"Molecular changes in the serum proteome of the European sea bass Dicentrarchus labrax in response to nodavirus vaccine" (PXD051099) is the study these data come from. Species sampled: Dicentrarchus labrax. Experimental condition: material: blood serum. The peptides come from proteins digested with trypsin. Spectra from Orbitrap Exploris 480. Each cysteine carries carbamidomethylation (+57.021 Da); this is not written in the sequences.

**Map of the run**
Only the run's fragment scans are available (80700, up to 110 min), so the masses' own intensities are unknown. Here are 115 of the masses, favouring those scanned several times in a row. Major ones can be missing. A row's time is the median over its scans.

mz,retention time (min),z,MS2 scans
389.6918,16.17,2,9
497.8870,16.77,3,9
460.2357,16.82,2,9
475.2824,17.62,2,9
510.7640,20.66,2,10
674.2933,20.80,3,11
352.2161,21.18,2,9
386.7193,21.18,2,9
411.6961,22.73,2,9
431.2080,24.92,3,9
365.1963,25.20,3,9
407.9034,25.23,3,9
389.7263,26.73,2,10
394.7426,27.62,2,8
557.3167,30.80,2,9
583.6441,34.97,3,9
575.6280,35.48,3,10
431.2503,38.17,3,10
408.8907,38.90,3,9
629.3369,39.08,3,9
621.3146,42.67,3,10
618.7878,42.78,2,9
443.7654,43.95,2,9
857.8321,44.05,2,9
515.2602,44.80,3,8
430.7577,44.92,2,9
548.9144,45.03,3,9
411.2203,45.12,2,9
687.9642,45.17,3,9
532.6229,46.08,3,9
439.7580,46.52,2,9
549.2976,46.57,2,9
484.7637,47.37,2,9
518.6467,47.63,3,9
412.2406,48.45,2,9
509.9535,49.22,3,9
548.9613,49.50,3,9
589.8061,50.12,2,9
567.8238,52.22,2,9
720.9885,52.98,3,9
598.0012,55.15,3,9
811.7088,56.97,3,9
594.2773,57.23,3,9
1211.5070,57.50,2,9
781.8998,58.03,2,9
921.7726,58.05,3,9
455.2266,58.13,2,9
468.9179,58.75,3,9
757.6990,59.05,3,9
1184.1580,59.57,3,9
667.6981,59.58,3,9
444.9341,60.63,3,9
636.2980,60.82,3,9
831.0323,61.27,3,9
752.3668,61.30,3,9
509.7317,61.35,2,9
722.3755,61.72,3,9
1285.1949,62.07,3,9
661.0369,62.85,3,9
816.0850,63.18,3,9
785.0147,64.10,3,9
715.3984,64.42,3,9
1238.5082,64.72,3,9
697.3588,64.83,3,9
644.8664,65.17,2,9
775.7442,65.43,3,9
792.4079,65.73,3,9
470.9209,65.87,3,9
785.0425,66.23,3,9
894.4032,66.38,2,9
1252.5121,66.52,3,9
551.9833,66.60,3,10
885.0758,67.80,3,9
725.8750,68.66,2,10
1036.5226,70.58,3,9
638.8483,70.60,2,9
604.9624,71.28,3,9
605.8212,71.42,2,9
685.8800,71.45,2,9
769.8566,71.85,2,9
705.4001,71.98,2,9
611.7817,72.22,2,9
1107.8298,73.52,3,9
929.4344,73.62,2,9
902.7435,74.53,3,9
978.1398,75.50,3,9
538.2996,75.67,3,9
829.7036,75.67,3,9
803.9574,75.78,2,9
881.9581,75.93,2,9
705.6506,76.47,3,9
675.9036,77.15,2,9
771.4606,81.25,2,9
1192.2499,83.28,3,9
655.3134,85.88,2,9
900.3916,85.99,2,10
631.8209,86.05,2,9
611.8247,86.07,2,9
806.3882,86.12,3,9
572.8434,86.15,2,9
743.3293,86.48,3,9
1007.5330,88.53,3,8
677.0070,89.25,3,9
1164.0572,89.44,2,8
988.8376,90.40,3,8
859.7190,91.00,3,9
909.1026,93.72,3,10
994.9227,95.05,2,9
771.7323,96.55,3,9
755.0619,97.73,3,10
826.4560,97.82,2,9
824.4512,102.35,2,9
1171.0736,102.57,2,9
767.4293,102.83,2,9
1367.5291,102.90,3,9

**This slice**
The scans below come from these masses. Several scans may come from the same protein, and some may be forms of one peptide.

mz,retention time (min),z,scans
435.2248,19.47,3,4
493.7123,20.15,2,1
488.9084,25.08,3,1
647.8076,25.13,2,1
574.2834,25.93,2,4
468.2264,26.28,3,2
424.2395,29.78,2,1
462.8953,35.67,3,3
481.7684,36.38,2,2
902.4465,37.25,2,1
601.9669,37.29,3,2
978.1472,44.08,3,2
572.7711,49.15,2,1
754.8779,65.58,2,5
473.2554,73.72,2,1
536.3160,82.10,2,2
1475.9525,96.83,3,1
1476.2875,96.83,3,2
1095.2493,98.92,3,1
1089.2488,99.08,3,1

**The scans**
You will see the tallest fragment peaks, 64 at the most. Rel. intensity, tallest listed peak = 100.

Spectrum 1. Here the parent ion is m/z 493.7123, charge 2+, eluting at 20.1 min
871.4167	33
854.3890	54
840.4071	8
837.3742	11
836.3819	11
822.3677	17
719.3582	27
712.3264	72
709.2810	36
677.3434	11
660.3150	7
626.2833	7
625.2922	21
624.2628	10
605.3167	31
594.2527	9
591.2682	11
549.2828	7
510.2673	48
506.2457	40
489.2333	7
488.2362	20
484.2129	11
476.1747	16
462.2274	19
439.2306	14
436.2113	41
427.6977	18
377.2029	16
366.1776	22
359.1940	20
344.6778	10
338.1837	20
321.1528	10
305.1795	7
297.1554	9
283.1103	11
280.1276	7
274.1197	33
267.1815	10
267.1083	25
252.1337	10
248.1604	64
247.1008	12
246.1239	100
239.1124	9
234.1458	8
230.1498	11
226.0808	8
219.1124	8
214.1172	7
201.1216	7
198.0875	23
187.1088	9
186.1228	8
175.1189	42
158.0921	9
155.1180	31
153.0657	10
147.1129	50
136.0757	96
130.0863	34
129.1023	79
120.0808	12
Fragment ions: 175.1189 y1 +R | 338.1837 y2 +Y | 439.2306 y3 +T | 510.2673 y4 +A | 625.2922 y5 +D | 712.3264 y6 +S | 158.0921 y1-17 | 321.1528 y2-17 | 136.0757 imm(Y)
Proposed sequence: [Gln->pyro-Glu]-QYSDATYR
Estimated confidence: 99%
Looks chimeric with: YLDCEGTK, charge 2, m/z 493.22; its peaks: 147.1129 y1 | 248.1604 y2 | 305.1795 y3 | 594.2527 y5 | 709.2810 y6 | 822.3677 y7

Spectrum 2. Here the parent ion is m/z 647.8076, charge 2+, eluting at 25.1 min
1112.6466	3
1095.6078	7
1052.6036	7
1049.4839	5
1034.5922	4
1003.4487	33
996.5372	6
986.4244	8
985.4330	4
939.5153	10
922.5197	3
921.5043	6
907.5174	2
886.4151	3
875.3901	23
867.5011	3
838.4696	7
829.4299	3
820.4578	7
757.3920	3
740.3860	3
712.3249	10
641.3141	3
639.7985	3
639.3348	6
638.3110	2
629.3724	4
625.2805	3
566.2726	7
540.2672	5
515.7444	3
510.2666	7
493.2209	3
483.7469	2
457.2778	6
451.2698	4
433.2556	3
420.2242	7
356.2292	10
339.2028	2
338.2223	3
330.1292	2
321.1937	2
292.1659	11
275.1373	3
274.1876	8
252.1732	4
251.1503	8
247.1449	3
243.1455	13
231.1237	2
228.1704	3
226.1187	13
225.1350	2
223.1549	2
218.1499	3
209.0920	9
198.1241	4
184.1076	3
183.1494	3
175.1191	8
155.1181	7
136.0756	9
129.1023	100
Relative to scan 1, the neutral mass is about 308.19 Da heavier. Shared peaks include scan 1's y1, y4 and y6.
Fragment ions: 175.1191 y1 +R | 510.2666 y4 +ATY | 712.3249 y6 +SD | 875.3901 y7 +Y | 1003.4487 y8 +Q | 566.2726 y9(2+) +K | 292.1659 b2 +YK | 420.2242 b3 +Q | 985.4330 y8-18 | 986.4244 y8-17 | 493.2209 y8-18(2+) | 275.1373 b2-17 | 136.0756 imm(Y)
Proposed sequence: YKQYSDATYR
Estimated confidence: 99%

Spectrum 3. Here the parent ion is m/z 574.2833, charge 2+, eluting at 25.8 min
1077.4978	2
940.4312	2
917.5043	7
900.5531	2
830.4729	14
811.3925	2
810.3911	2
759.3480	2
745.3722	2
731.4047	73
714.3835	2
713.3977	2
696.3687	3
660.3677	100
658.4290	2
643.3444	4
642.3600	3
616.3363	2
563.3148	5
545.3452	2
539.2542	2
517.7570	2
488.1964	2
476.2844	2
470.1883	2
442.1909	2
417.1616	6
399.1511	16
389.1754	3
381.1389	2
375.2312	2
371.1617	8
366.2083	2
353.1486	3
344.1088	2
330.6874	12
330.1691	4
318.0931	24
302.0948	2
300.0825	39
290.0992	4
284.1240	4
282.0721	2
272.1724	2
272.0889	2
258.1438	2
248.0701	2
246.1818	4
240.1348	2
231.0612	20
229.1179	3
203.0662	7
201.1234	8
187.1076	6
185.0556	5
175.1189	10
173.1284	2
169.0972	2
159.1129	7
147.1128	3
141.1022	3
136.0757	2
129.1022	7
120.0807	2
Fragment ions: 175.1189 y1 +R | 375.2312 y3 +TV | 476.2844 y4 +T | 563.3148 y5 +S | 660.3677 y6 +P | 330.6874 y6(2+) | 731.4047 y7 +A | 366.2083 y7(2+) | 830.4729 y8 +V | 917.5043 y9 +S | 231.0612 b2 +DD | 318.0931 b3 +S | 417.1616 b4 +V | 488.1964 b5 +A | 642.3600 y6-18 | 643.3444 y6-17 | 713.3977 y7-18 | 714.3835 y7-17 | 300.0825 b3-18 | 399.1511 b4-18 | 470.1883 b5-18 | 203.0662 a2 | 290.0992 a3 | 141.1022 internal AP-28 | 159.1129 internal SV-28 | 169.0972 internal AP | 173.1284 internal TV-28 | 187.1076 internal SV | 201.1234 internal TV | 240.1348 internal SVA-18 | 258.1438 internal SVA
Proposed sequence: DDSVAPSTTVR
Estimated confidence: 99%

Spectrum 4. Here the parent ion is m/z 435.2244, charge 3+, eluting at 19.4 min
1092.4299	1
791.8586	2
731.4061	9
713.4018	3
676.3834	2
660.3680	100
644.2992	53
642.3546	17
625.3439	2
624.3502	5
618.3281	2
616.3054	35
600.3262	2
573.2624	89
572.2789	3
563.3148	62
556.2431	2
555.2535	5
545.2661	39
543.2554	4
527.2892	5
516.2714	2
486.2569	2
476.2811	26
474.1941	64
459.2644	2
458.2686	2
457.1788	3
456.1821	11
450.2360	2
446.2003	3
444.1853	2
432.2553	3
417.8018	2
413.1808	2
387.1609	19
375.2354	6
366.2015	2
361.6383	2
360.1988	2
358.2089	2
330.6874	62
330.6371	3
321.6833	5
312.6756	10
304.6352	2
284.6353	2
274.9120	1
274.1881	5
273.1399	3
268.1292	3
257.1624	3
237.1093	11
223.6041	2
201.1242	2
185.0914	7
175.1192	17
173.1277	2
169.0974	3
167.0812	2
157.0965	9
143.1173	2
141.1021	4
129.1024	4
Relative to scan 3, this peptide measures about 156.10 Da heavier. Recurring here: that scan's y1, y3, y4, y5, y6, y6(2+) and y7. Shifted by that mass: that scan's b2 to 387.1609 (b3 here), b3 to 474.1941 (b4 here), b4 to 573.2624 (b5 here), b5 to 644.2992 (b6 here).
Fragment ions: 175.1192 y1 +R | 274.1881 y2 +V | 375.2354 y3 +T | 476.2811 y4 +T | 563.3148 y5 +S | 660.3680 y6 +P | 330.6874 y6(2+) | 731.4061 y7 +A | 387.1609 b3 +RDD | 474.1941 b4 +S | 573.2624 b5 +V | 644.2992 b6 +A | 257.1624 y2-17 | 358.2089 y3-17 | 458.2686 y4-18 | 642.3546 y6-18 | 321.6833 y6-18(2+) | 456.1821 b4-18 | 555.2535 b5-18 | 446.2003 a4 | 545.2661 a5 | 616.3054 a6 | 141.1021 internal AP-28 | 157.0965 internal PS-28 | 167.0812 internal PS-18 | 169.0974 internal AP | 173.1277 internal TV-28 | 185.0914 internal PS | 201.1242 internal TV | 486.2569 internal PSTTV
Proposed sequence: RDDSVAPSTTVR
Estimated confidence: 99%

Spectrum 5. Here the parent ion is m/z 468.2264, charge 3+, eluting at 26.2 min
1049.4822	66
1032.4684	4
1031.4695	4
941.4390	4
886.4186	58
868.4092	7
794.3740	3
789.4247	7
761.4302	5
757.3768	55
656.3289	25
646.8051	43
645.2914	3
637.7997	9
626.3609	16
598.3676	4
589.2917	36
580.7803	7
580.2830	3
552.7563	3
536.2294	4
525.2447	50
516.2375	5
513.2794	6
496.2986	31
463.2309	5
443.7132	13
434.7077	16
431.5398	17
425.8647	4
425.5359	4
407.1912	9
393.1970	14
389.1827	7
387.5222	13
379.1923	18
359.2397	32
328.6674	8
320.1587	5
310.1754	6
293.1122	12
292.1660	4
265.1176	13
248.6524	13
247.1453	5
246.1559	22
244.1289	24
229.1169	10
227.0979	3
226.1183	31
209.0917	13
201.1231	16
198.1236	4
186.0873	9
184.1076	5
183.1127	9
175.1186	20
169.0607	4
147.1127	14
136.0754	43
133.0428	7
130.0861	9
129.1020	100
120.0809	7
Fragment ions: 147.1127 y1 +K | 794.3740 y6 | 941.4390 y7 +F | 552.7563 y8(2+) +Y | 645.2914 y10(2+) +GQ | 129.1020 y1-18 | 130.0861 y1-17 | 244.1289 y2-17 | 389.1827 y6-17(2+) | 120.0809 imm(F) | 136.0754 imm(Y)
Proposed sequence: LGQYFEEM[Oxidation]KNK
Estimated confidence: 90%

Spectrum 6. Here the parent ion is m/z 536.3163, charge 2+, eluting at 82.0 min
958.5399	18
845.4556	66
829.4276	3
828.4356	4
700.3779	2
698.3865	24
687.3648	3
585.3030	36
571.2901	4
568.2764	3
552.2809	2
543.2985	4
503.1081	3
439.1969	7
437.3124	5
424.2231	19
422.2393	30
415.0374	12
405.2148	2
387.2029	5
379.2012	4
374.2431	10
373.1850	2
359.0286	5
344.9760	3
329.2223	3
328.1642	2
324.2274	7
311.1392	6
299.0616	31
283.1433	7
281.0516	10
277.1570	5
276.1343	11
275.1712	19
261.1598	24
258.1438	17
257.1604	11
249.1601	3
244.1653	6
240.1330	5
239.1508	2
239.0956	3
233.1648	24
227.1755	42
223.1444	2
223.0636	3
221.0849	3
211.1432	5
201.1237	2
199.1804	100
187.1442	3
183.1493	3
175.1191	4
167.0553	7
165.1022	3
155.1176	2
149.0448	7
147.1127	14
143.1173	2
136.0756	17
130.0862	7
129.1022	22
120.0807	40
Fragment ions: 147.1127 y1 +K | 275.1712 y2 +Q | 422.2393 y3 +F | 585.3030 y4 +Y | 698.3865 y5 +L | 845.4556 y6 +F | 958.5399 y7 +L | 227.1755 b2 +IL | 374.2431 b3 +F | 129.1022 y1-18 | 130.0862 y1-17 | 257.1604 y2-18 | 258.1438 y2-17 | 405.2148 y3-17 | 568.2764 y4-17 | 828.4356 y6-17 | 199.1804 a2 | 233.1648 internal LF-28 | 249.1601 internal LY-28 | 261.1598 internal LF | 276.1343 internal FQ | 277.1570 internal LY | 283.1433 internal YF-28 | 311.1392 internal YF | 424.2231 internal FLY | 439.1969 internal YFQ | 552.2809 internal LYFQ | 571.2901 internal FLYF | 120.0807 imm(F) | 136.0756 imm(Y)
Proposed sequence: ILFLYFQK
Estimated confidence: 99%

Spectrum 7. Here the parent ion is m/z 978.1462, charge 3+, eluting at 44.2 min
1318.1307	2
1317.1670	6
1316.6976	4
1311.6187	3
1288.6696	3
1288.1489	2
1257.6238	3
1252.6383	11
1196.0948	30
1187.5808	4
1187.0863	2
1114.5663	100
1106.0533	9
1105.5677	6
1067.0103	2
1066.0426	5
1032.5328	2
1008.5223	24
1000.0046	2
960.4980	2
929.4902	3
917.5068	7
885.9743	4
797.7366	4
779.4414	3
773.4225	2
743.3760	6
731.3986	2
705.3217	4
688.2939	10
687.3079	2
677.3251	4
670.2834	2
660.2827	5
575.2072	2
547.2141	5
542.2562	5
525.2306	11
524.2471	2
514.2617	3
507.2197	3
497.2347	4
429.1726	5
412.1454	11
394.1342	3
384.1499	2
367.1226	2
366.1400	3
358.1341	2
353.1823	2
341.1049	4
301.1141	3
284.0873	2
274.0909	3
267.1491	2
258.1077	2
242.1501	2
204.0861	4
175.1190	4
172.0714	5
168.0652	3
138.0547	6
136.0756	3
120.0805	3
Compared with scan 3, the neutral mass is about 1784.86 Da heavier. The peaks in common include scan 3's y1, y7 and y9.
Fragment ions: 175.1190 y1 +R | 731.3986 y7 | 917.5068 y9 +SV | 1032.5328 y10 +D | 885.9743 y16(2+) | 929.4902 y17(2+) +S | 1008.5223 y19(2+) +GT | 1066.0426 y20(2+) +D | 1114.5663 y21(2+) +P | 1196.0948 y22(2+) +Y | 1252.6383 y23(2+) +L | 1288.1489 y24(2+) +A | 172.0714 b2 +GN | 301.1141 b3 +E | 358.1341 b4 +G | 429.1726 b5 +A | 542.2562 b6 +L | 705.3217 b7 +Y | 1000.0046 y19-17(2+) | 1105.5677 y21-18(2+) | 1106.0533 y21-17(2+) | 1187.0863 y22-18(2+) | 1187.5808 y22-17(2+) | 284.0873 b3-17 | 341.1049 b4-17 | 412.1454 b5-17 | 524.2471 b6-18 | 525.2306 b6-17 | 687.3079 b7-18 | 688.2939 b7-17 | 514.2617 a6 | 677.3251 a7 | 242.1501 internal GAL | 258.1077 internal EGA | 136.0756 imm(Y)
Proposed sequence: GNEGALYPDGTSPELKRDDSVAPSTTVR
Estimated confidence: 99%

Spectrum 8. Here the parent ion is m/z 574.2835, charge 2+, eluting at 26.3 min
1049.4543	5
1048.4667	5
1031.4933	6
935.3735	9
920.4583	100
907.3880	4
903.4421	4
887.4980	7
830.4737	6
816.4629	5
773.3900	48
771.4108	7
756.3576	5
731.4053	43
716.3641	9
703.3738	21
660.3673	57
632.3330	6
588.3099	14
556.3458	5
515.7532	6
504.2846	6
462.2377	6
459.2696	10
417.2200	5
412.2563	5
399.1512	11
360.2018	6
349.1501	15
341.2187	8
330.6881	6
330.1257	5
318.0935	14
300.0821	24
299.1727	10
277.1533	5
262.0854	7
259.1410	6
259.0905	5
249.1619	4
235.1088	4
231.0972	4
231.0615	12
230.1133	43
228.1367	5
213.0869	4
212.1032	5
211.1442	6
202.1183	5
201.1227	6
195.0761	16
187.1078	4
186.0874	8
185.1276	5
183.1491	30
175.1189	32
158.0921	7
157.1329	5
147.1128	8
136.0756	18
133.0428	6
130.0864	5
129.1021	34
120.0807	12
The same precursor as scan 3 and at about the same time. Shared peaks include that scan's b2, b3, y1, y6, y6(2+), y7 and y8.
Fragment ions: 175.1189 y1 +R | 660.3673 y6 | 330.6881 y6(2+) | 731.4053 y7 +A | 830.4737 y8 +V | 231.0615 b2 +DD | 318.0935 b3 +S | 158.0921 y1-17 | 300.0821 b3-18 | 399.1512 b4-18
Proposed sequence: DDSVAPSTTVR
Estimated confidence: 99%

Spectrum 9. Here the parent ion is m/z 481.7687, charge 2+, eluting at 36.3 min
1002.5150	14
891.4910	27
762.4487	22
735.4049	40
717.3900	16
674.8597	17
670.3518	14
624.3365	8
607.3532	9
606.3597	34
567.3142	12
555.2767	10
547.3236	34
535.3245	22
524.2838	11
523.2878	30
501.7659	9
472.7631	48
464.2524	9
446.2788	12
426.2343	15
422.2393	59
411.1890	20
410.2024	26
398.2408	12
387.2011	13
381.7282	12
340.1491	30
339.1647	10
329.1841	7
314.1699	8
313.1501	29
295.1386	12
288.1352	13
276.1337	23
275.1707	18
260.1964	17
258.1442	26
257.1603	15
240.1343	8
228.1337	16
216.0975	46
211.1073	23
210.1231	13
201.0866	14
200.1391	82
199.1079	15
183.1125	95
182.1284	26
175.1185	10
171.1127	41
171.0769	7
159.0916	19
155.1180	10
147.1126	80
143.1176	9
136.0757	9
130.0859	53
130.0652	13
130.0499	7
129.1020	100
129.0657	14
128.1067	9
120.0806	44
Fragment ions: 147.1126 y1 +K | 275.1707 y2 +Q | 422.2393 y3 +F | 535.3245 y4 +I | 606.3597 y5 +A | 735.4049 y6 +E | 228.1337 b2 +QV | 129.1020 y1-18 | 130.0859 y1-17 | 257.1603 y2-18 | 258.1442 y2-17 | 717.3900 y6-18 | 210.1231 b2-18 | 211.1073 b2-17 | 339.1647 b3-18 | 340.1491 b3-17 | 410.2024 b4-18 | 411.1890 b4-17 | 523.2878 b5-18 | 670.3518 b6-18 | 200.1391 a2 | 329.1841 a3 | 472.7631 prec-18(2+) | 201.0866 internal EA | 276.1337 internal FQ | 314.1699 internal EAI | 120.0806 imm(F)
Proposed sequence: QVEAIFQK
Estimated confidence: 99%

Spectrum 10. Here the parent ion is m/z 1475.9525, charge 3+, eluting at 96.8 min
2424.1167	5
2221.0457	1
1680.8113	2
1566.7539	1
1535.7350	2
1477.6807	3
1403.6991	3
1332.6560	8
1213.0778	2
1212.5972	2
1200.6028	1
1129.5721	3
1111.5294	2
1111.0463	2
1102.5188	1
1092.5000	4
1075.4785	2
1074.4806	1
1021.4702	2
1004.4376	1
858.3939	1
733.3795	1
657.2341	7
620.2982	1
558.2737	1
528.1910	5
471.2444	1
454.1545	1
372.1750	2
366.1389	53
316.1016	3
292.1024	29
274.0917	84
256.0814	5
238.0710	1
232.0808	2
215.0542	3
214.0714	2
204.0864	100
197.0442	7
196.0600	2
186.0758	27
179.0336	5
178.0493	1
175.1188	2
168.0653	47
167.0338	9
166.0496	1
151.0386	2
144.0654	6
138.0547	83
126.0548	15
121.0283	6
Fragment ions: 175.1188 y1 +R | 1129.5721 y10 | 1200.6028 y11 +A | 372.1750 b3 +IEE | 471.2444 b4 +V | 558.2737 b5 +S | 858.3939 b7 +WN | 1021.4702 b8 +Y | 1092.5000 b9 +A | 1004.4376 b8-17 | 1074.4806 b9-18 | 1075.4785 b9-17 | 138.0547 HexNAc fragment | 144.0654 HexNAc fragment | 168.0653 HexNAc-2H2O | 186.0758 HexNAc-H2O | 204.0864 HexNAc | 274.0917 NeuAc-H2O | 292.1024 NeuAc | 366.1389 HexHexNAc | 528.1910 Hex2HexNAc | 657.2341 HexHexNAcNeuAc | 1111.0463 Y0(2+) | 2221.0457 Y0 | 2424.1167 Y1
Proposed sequence: IEEVSWNYAPSGMNIIQN[Glycan:HexNAc4Hex5NeuAc2]R
Estimated confidence: 90%

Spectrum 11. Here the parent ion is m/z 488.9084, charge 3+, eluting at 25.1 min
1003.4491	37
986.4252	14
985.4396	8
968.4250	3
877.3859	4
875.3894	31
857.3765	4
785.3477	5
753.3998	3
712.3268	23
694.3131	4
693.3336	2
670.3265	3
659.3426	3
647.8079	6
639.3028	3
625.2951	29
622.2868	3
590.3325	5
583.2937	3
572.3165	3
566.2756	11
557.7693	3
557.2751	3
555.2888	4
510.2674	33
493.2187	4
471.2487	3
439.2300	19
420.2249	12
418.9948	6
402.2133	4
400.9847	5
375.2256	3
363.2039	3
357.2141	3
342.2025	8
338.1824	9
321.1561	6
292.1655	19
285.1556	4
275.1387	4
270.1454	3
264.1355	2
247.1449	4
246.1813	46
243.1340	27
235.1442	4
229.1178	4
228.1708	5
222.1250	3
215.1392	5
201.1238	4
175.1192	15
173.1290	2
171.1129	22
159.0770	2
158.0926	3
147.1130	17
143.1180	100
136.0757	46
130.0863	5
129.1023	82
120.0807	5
Against scan 2, this peptide measures about 170.10 Da heavier. Recurring here: scan 2's y1, y4, y6, y7, y8 and y9(2+). Moved by the same mass: that scan's b3 to 590.3325 (b5 here).
Fragment ions: 175.1192 y1 +R | 338.1824 y2 +Y | 439.2300 y3 +T | 510.2674 y4 +A | 625.2951 y5 +D | 712.3268 y6 +S | 875.3894 y7 +Y | 1003.4491 y8 +Q | 566.2756 y9(2+) +K | 647.8079 y10(2+) +Y | 171.1129 b2 +AV | 590.3325 b5 +YKQ | 753.3998 b6 +Y | 158.0926 y1-17 | 321.1561 y2-17 | 694.3131 y6-18 | 857.3765 y7-18 | 985.4396 y8-18 | 986.4252 y8-17 | 493.2187 y8-18(2+) | 557.2751 y9-18(2+) | 572.3165 b5-18 | 143.1180 a2 | 292.1655 internal YK | 420.2249 internal YKQ | 136.0757 imm(Y)
Proposed sequence: AVYKQYSDATYR
Estimated confidence: 99%

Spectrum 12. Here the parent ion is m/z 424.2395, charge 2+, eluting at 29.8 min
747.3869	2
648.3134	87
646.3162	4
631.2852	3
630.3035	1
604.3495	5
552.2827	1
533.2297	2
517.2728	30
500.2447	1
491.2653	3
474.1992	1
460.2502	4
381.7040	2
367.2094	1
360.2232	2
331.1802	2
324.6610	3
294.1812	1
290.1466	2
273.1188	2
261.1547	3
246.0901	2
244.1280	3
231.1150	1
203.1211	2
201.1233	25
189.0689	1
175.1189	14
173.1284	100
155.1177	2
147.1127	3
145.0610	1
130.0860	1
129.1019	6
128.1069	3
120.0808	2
Fragment ions: 147.1127 y1 +K | 261.1547 y2 +N | 360.2232 y3 +V | 491.2653 y4 +M | 604.3495 y5 +L | 145.0610 b2 +SG | 244.1280 b3 +V | 129.1019 y1-18 | 130.0860 y1-17
Proposed sequence: SGVLMVNK
Estimated confidence: 90%

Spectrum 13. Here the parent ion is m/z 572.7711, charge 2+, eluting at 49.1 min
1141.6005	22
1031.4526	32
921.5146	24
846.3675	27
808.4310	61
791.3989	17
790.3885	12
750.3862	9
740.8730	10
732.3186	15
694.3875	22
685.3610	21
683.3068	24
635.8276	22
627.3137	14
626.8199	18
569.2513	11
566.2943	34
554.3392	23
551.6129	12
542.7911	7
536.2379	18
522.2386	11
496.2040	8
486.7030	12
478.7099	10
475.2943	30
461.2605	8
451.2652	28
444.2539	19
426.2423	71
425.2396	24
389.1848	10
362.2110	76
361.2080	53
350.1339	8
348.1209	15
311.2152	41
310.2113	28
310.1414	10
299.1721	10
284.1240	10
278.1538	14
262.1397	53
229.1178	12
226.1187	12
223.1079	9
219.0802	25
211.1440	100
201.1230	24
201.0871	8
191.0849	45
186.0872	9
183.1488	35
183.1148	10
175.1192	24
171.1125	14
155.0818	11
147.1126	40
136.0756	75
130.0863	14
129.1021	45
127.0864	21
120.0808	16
Relative to scan 5, the neutral mass is about 258.13 Da lighter. Recurring here: that scan's y1. Moved by the same mass: scan 5's y6 to 536.2379 (y4 here), y7 to 683.3068 (y5 here).
Fragment ions: 147.1126 y1 +K | 278.1538 y2 +M | 536.2379 y4 +EE | 683.3068 y5 +F | 846.3675 y6 +Y | 1031.4526 y8 +GQ | 171.1125 b2 +LG | 299.1721 b3 +Q | 129.1021 y1-18 | 130.0863 y1-17 | 389.1848 y3-18 | 478.7099 y7-18(2+) | 120.0808 imm(F) | 136.0756 imm(Y)
Proposed sequence: LGQYFEEMK
Estimated confidence: 99%
Looks chimeric with: M[Oxidation]AEVEGYINKDYLR, charge 3, m/z 572.95; its peaks: 175.1192 y1 | 219.0802 b2 | 348.1209 b3 | 451.2652 y3 | 566.2943 y4 | 694.3875 y5 | 808.4310 y6 | 921.5146 y7 | 1141.6005 y9

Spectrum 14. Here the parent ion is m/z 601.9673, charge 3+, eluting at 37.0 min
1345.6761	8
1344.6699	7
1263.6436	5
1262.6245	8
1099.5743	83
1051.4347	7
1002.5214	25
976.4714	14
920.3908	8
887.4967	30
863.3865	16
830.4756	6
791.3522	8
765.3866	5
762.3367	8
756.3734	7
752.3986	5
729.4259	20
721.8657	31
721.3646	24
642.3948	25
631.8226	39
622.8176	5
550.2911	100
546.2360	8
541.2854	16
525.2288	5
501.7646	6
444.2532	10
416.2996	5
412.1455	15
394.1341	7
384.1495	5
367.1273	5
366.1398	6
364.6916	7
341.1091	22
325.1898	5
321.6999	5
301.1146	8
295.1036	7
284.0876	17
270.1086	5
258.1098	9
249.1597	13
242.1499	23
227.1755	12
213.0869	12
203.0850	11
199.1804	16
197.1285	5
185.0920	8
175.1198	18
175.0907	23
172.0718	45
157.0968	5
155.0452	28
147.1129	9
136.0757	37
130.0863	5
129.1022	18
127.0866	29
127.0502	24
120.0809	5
Against scan 7, this peptide measures about 1128.54 Da lighter. Recurring here: that scan's b2, b3 and y1. Moved by the same mass, divided by the ion's charge: scan 7's y16(2+) to 321.6999 (y5(2+) here), y19(2+) to 444.2532 (y8(2+) here), y20(2+) to 501.7646 (y9(2+) here), y21(2+) to 550.2911 (y10(2+) here), y22(2+) to 631.8226 (y11(2+) here).
Fragment ions: 175.1198 y1 +R | 416.2996 y3 +LK | 642.3948 y5 +PE | 321.6999 y5(2+) | 729.4259 y6 +S | 830.4756 y7 +T | 887.4967 y8 +G | 444.2532 y8(2+) | 1002.5214 y9 +D | 501.7646 y9(2+) | 1099.5743 y10 +P | 550.2911 y10(2+) | 631.8226 y11(2+) +Y | 752.3986 y14(2+) +GAL | 172.0718 b2 +GN | 301.1146 b3 +E | 541.2854 y10-18(2+) | 622.8176 y11-18(2+) | 155.0452 b2-17 | 284.0876 b3-17 | 341.1091 b4-17 | 412.1455 b5-17 | 525.2288 b6-17 | 157.0968 internal SP-28 | 185.0920 internal SP | 213.0869 internal PD | 242.1499 internal GAL | 258.1098 internal EGA | 270.1086 internal PDG | 136.0757 imm(Y)
Proposed sequence: GNEGALYPDGTSPELKR
Estimated confidence: 99%

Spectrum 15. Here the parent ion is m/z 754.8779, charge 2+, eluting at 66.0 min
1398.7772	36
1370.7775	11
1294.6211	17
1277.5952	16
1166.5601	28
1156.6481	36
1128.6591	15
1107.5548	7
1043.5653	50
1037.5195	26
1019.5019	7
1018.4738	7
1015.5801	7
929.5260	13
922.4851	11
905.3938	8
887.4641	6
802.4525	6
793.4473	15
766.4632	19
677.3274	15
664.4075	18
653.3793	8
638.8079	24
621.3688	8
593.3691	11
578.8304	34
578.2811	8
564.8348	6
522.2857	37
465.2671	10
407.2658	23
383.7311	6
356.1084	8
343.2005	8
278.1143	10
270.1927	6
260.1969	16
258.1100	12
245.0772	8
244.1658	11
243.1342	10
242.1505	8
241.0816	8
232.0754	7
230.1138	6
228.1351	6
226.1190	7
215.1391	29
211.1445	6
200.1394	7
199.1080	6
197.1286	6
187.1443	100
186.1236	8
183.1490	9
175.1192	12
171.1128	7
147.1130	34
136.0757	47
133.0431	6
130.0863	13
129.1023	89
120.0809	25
Fragment ions: 147.1130 y1 +K | 260.1969 y2 +L | 407.2658 y3 +F | 593.3691 y5 +SV | 664.4075 y6 +A | 793.4473 y7 +E | 922.4851 y8 +E | 1037.5195 y9 +D | 1166.5601 y10 +E | 1294.6211 y11 +Q | 215.1391 b2 +TL | 343.2005 b3 +Q | 129.1023 y1-18 | 130.0863 y1-17 | 1019.5019 y9-18 | 1277.5952 y11-17 | 638.8079 y11-18(2+) | 197.1286 b2-18 | 187.1443 a2 | 120.0809 imm(F)
Proposed sequence: TLQEDEEASVFLK
Estimated confidence: 99%

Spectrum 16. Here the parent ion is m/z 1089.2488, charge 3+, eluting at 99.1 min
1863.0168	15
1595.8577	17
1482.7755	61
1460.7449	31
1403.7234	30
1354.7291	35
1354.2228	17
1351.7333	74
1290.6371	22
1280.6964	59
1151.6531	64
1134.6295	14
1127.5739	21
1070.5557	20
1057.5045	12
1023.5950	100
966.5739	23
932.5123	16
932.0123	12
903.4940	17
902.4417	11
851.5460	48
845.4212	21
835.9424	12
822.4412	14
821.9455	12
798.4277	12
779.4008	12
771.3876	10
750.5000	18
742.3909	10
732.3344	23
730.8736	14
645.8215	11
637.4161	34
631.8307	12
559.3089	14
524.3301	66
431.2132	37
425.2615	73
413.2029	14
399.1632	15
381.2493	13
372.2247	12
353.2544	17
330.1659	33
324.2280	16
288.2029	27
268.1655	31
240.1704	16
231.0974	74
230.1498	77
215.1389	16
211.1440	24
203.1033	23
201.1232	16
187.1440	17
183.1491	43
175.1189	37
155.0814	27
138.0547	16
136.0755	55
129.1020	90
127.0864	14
Fragment ions: 175.1189 y1 +R | 288.2029 y2 +L | 425.2615 y3 +H | 524.3301 y4 +V | 637.4161 y5 +I | 750.5000 y6 +L | 851.5460 y7 +T | 966.5739 y8 +D | 1023.5950 y9 +G | 1151.6531 y10 +Q | 1280.6964 y11 +E | 1351.7333 y12 +A | 1482.7755 y13 +M | 1595.8577 y14 +L | 798.4277 y14(2+) | 903.4940 y16(2+) +PL | 1863.0168 y17 +G | 932.0123 y17(2+) | 1354.2228 y24(2+) | 231.0974 b2 +TE | 330.1659 b3 +V | 431.2132 b4 +T | 559.3089 b5 +K | 771.3876 b7 +PD | 1070.5557 b9 +WL | 1127.5739 b10 +G | 1290.6371 b11 +Y | 645.8215 b11(2+) | 1403.7234 b12 +L | 1460.7449 b13 +G | 730.8736 b13(2+) | 779.4008 b14(2+) +P | 835.9424 b15(2+) +L | 1134.6295 y10-17 | 413.2029 b4-18 | 203.1033 a2 | 127.0864 internal GP-28 | 155.0814 internal GP | 183.1491 internal PL-28 | 187.1440 internal TL-28 | 201.1232 internal VT | 211.1440 internal PL | 215.1389 internal TL | 230.1498 internal TK | 268.1655 internal LGP | 324.2280 internal PLL | 381.2493 internal LGPL | 399.1632 internal PDW | 732.3344 internal PDWLGY | 136.0755 imm(Y) | 932.5123 y17(2+) M+1 | 1354.7291 y24(2+) M+1
Proposed sequence: TEVTKPDWLGYLGPLLMAEQGDTLIVHLR
Estimated confidence: 99%

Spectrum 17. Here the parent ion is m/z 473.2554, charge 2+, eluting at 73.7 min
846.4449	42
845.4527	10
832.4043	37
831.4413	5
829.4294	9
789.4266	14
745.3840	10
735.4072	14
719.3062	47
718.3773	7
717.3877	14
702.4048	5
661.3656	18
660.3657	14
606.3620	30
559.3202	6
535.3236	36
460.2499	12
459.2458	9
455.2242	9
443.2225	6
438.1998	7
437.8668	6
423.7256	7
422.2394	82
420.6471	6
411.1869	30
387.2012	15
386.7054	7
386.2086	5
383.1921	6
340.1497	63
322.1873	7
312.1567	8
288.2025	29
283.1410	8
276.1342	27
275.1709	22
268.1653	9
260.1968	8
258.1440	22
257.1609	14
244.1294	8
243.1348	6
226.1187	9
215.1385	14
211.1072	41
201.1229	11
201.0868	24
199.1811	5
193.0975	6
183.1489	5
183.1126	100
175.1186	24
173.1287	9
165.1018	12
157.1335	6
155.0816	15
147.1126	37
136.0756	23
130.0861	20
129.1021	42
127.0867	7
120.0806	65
Relative to scan 9, the neutral mass is about 17.03 Da lighter. Recurring here: scan 9's y1, y2, y3, y4, y5 and y6. Moved by the same mass: that scan's b2 to 211.1072.
Fragment ions: 147.1126 y1 +K | 275.1709 y2 +Q | 422.2394 y3 +F | 535.3236 y4 +I | 268.1653 y4(2+) | 606.3620 y5 +A | 735.4072 y6 +E | 211.1072 b2 +[Gln->pyro-Glu]-QV | 340.1497 b3 +E | 411.1869 b4 +A | 129.1021 y1-18 | 130.0861 y1-17 | 257.1609 y2-18 | 258.1440 y2-17 | 717.3877 y6-18 | 718.3773 y6-17 | 193.0975 b2-18 | 183.1126 a2 | 312.1567 a3 | 383.1921 a4 | 201.0868 internal EA | 276.1342 internal FQ | 120.0806 imm(F)
Proposed sequence: [Gln->pyro-Glu]-QVEAIFQK
Estimated confidence: 99%

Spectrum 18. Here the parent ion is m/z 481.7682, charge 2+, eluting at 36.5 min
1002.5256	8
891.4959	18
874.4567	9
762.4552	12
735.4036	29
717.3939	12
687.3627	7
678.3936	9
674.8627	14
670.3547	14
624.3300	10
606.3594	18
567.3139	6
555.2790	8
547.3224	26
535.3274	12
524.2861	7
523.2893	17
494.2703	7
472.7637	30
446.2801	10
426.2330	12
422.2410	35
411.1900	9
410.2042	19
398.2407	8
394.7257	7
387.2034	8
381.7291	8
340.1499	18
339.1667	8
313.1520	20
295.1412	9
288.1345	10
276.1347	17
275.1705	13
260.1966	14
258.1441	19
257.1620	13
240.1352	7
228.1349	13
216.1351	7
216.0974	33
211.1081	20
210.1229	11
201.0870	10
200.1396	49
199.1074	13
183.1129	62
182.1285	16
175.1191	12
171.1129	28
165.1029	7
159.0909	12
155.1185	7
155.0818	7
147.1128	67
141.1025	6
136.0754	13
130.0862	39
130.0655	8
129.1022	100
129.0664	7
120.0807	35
The same precursor as scan 9 and at about the same time. Recurring here: scan 9's b2, y1, y2, y3, y4, y5 and y6.
Fragment ions: 147.1128 y1 +K | 275.1705 y2 +Q | 422.2410 y3 +F | 535.3274 y4 +I | 606.3594 y5 +A | 735.4036 y6 +E | 228.1349 b2 +QV | 129.1022 y1-18 | 130.0862 y1-17 | 257.1620 y2-18 | 258.1441 y2-17 | 717.3939 y6-18 | 210.1229 b2-18 | 211.1081 b2-17 | 339.1667 b3-18 | 340.1499 b3-17 | 410.2042 b4-18 | 411.1900 b4-17 | 523.2893 b5-18 | 670.3547 b6-18 | 200.1396 a2 | 472.7637 prec-18(2+) | 201.0870 internal EA | 276.1347 internal FQ | 120.0807 imm(F)
Proposed sequence: QVEAIFQK
Estimated confidence: 99%

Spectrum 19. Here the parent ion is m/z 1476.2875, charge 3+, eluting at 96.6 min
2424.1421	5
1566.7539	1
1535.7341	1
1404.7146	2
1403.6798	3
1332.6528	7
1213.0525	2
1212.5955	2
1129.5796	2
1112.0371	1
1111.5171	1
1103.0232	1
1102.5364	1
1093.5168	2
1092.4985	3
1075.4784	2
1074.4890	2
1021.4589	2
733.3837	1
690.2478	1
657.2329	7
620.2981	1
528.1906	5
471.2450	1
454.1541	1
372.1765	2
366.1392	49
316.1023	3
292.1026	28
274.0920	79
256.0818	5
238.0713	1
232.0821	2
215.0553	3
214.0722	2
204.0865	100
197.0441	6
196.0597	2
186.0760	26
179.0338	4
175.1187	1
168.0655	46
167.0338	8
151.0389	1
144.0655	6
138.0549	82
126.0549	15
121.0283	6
Fragment ions: no ion series assigned
Proposed sequence: unknown

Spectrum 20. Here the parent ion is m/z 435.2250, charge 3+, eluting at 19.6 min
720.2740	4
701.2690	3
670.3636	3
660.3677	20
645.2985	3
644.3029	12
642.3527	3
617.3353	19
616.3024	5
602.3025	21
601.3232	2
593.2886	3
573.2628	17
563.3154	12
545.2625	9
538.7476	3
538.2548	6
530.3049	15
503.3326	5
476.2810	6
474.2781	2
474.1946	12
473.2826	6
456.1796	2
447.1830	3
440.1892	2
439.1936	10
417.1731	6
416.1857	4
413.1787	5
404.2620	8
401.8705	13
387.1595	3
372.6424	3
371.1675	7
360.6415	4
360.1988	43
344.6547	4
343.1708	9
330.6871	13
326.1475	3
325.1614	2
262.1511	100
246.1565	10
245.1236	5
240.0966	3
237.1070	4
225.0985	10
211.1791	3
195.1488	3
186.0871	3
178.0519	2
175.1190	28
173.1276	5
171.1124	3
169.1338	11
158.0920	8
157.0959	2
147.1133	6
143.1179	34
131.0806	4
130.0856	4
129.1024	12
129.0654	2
The same precursor as scan 4 and at about the same time. Recurring here: scan 4's b4, b5, b6, y1, y4, y5, y6 and y6(2+).
Fragment ions: 175.1190 y1 +R | 476.2810 y4 +TTV | 563.3154 y5 +S | 660.3677 y6 +P | 330.6871 y6(2+) | 387.1595 b3 +RDD | 474.1946 b4 +S | 573.2628 b5 +V | 644.3029 b6 +A | 158.0920 y1-17 | 642.3527 y6-18 | 456.1796 b4-18 | 616.3024 a6
Proposed sequence: RDDSVAPSTTVR
Estimated confidence: 99%

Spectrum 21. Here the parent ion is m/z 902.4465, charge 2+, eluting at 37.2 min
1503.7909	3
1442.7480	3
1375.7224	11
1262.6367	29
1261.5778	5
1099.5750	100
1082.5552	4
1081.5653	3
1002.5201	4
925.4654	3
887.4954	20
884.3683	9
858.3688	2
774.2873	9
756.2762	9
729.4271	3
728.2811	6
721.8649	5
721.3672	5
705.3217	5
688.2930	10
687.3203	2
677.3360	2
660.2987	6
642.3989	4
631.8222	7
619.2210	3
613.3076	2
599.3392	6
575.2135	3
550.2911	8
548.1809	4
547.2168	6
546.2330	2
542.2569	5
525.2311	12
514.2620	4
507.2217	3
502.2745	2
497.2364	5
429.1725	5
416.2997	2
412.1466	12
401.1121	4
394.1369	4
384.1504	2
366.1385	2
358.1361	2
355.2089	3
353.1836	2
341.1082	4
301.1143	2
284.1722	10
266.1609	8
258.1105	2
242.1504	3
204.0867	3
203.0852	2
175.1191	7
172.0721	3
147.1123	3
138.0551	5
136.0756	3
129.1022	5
The same neutral mass as scan 14, at another charge and at about the same time. Recurring here: scan 14's y3, y5, y6, y8, y9, y10, y10(2+) and y11(2+).
Fragment ions: 175.1191 y1 +R | 416.2997 y3 +LK | 642.3989 y5 +PE | 729.4271 y6 +S | 887.4954 y8 +GT | 1002.5201 y9 +D | 1099.5750 y10 +P | 550.2911 y10(2+) | 1262.6367 y11 +Y | 631.8222 y11(2+) | 1375.7224 y12 +L | 1503.7909 y14 +GA | 172.0721 b2 +GN | 301.1143 b3 +E | 358.1361 b4 +G | 429.1725 b5 +A | 542.2569 b6 +L | 705.3217 b7 +Y | 1081.5653 y10-18 | 1082.5552 y10-17 | 341.1082 b4-17 | 412.1466 b5-17 | 525.2311 b6-17 | 688.2930 b7-17 | 514.2620 a6 | 242.1504 internal GAL | 258.1105 internal EGA | 136.0756 imm(Y)
Proposed sequence: GNEGALYPDGTSPELKR
Estimated confidence: 98%

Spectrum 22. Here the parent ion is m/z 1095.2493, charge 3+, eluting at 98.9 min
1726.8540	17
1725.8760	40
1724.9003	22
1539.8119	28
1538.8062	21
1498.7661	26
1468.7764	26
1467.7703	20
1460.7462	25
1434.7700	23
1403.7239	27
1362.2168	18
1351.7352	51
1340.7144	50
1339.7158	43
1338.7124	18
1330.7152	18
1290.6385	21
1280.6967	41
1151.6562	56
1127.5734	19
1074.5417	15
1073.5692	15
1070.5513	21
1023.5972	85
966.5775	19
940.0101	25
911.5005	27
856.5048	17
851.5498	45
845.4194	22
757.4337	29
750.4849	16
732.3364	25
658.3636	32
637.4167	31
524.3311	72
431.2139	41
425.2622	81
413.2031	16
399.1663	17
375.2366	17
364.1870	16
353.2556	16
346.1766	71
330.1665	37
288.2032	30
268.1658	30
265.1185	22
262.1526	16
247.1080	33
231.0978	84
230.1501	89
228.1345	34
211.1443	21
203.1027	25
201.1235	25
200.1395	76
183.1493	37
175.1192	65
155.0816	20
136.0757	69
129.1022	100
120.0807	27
Fragment ions: 175.1192 y1 +R | 288.2032 y2 +L | 425.2622 y3 +H | 524.3311 y4 +V | 637.4167 y5 +I | 851.5498 y7 +TL | 966.5775 y8 +D | 1023.5972 y9 +G | 1151.6562 y10 +Q | 1280.6967 y11 +E | 1351.7352 y12 +A | 1498.7661 y13 +M[Oxidation] | 911.5005 y16(2+) +PLL | 940.0101 y17(2+) +G | 1362.2168 y24(2+) | 231.0978 b2 +TE | 330.1665 b3 +V | 431.2139 b4 +T | 1070.5513 b9 | 1127.5734 b10 +G | 1290.6385 b11 +Y | 1403.7239 b12 +L | 1460.7462 b13 +G | 1434.7700 y13-64 | 1467.7703 y26-18(2+) | 413.2031 b4-18 | 203.1027 a2 | 155.0816 internal GP | 183.1493 internal PL-28 | 201.1235 internal VT | 211.1443 internal PL | 230.1501 internal TK | 268.1658 internal LGP | 399.1663 internal PDW | 732.3364 internal PDWLGY | 136.0757 imm(Y)
Proposed sequence: TEVTKPDWLGYLGPLLM[Oxidation]AEQGDTLIVHLR picked at isotope +2
Estimated confidence: 99%

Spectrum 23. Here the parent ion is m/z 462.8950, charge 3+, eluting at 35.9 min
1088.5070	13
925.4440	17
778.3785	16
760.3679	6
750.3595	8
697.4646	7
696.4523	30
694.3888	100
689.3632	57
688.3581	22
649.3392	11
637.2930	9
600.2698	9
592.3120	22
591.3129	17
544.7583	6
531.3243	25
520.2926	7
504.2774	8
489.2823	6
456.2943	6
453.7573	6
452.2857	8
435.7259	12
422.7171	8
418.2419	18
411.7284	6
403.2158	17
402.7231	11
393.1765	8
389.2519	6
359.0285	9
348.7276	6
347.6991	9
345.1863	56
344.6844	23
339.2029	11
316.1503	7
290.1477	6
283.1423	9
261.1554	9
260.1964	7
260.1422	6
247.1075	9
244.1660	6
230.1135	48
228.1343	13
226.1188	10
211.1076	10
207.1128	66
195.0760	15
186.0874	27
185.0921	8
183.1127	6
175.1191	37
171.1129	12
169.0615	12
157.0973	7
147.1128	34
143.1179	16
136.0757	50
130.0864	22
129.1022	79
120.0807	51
Compared with scan 5, this peptide measures about 15.99 Da lighter. Shared peaks include scan 5's y1. Moved by the same mass, divided by the ion's charge: scan 5's y6 to 778.3785, y7 to 925.4440, y8(2+) to 544.7583, y10(2+) to 637.2930.
Fragment ions: 147.1128 y1 +K | 261.1554 y2 +N | 389.2519 y3 +K | 520.2926 y4 +M | 649.3392 y5 +E | 778.3785 y6 +E | 925.4440 y7 +F | 1088.5070 y8 +Y | 544.7583 y8(2+) | 637.2930 y10(2+) +GQ | 171.1129 b2 +LG | 129.1022 y1-18 | 130.0864 y1-17 | 760.3679 y6-18 | 600.2698 y9-17(2+) | 143.1179 a2 | 120.0807 imm(F) | 136.0757 imm(Y)
Proposed sequence: LGQYFEEMKNK
Estimated confidence: 99%

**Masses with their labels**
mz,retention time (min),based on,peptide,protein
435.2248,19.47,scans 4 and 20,RDDSVAPSTTVR,Hephaestin (A0A8C4EKL5)
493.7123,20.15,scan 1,[Gln->pyro-Glu]-QYSDATYR,Hephaestin (A0A8C4EKL5)
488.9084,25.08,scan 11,AVYKQYSDATYR,Hephaestin (A0A8C4EKL5)
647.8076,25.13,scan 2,YKQYSDATYR,Hephaestin (A0A8C4EKL5)
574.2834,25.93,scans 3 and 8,DDSVAPSTTVR,Hephaestin (A0A8C4EKL5)
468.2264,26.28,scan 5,LGQYFEEM[Oxidation]KNK,Type-4 ice-structuring protein LS-12 (A0A8P4G8J9)
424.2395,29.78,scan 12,SGVLMVNK,Immunoglobulin domain-containing protein (A0A8P4G9F5)
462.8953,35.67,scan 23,LGQYFEEMKNK,Type-4 ice-structuring protein LS-12 (A0A8P4G8J9)
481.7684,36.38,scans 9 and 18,QVEAIFQK,Type-4 ice-structuring protein LS-12 (A0A8P4G8J9)
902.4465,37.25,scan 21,GNEGALYPDGTSPELKR,Hephaestin (A0A8C4EKL5)
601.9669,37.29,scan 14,GNEGALYPDGTSPELKR,Hephaestin (A0A8C4EKL5)
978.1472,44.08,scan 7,GNEGALYPDGTSPELKRDDSVAPSTTVR,Hephaestin (A0A8C4EKL5)
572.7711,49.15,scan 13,LGQYFEEMK,Type-4 ice-structuring protein LS-12 (A0A8P4G8J9)
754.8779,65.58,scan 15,TLQEDEEASVFLK,Hephaestin (A0A8C4EKL5)
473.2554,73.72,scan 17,[Gln->pyro-Glu]-QVEAIFQK,Type-4 ice-structuring protein LS-12 (A0A8P4G8J9)
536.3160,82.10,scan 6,ILFLYFQK,Immunoglobulin domain-containing protein (A0A8P4G9F5)
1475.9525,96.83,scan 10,IEEVSWNYAPSGMNIIQN[Glycan:HexNAc4Hex5NeuAc2]R,Hephaestin (A0A8C4EKL5)
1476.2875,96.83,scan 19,unassigned,-
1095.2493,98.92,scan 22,TEVTKPDWLGYLGPLLM[Oxidation]AEQGDTLIVHLR picked at isotope +2,Hephaestin (A0A8C4EKL5)
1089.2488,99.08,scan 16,TEVTKPDWLGYLGPLLMAEQGDTLIVHLR,Hephaestin (A0A8C4EKL5)

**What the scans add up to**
- Scans 1, 2, 3, 4, 7, 8, 10, 11, 14, 15, 16, 20, 21 and 22: 10 peptides of Hephaestin (cp, A0A8C4EKL5). These scans cover residues 30-61, 74-114 and 133-160 of its 1073 residues.
- Scans 5, 9, 13, 17, 18 and 23: 3 peptides of Type-4 ice-structuring protein LS-12 (LOC127357679, A0A8P4G8J9). These scans cover residues 29-39 and 107-114 of its 124 residues.
- Scans 6 and 12: 2 peptides of Immunoglobulin domain-containing protein (LOC127362741, A0A8P4G9F5). These scans cover residues 121-128 and 183-190 of its 317 residues.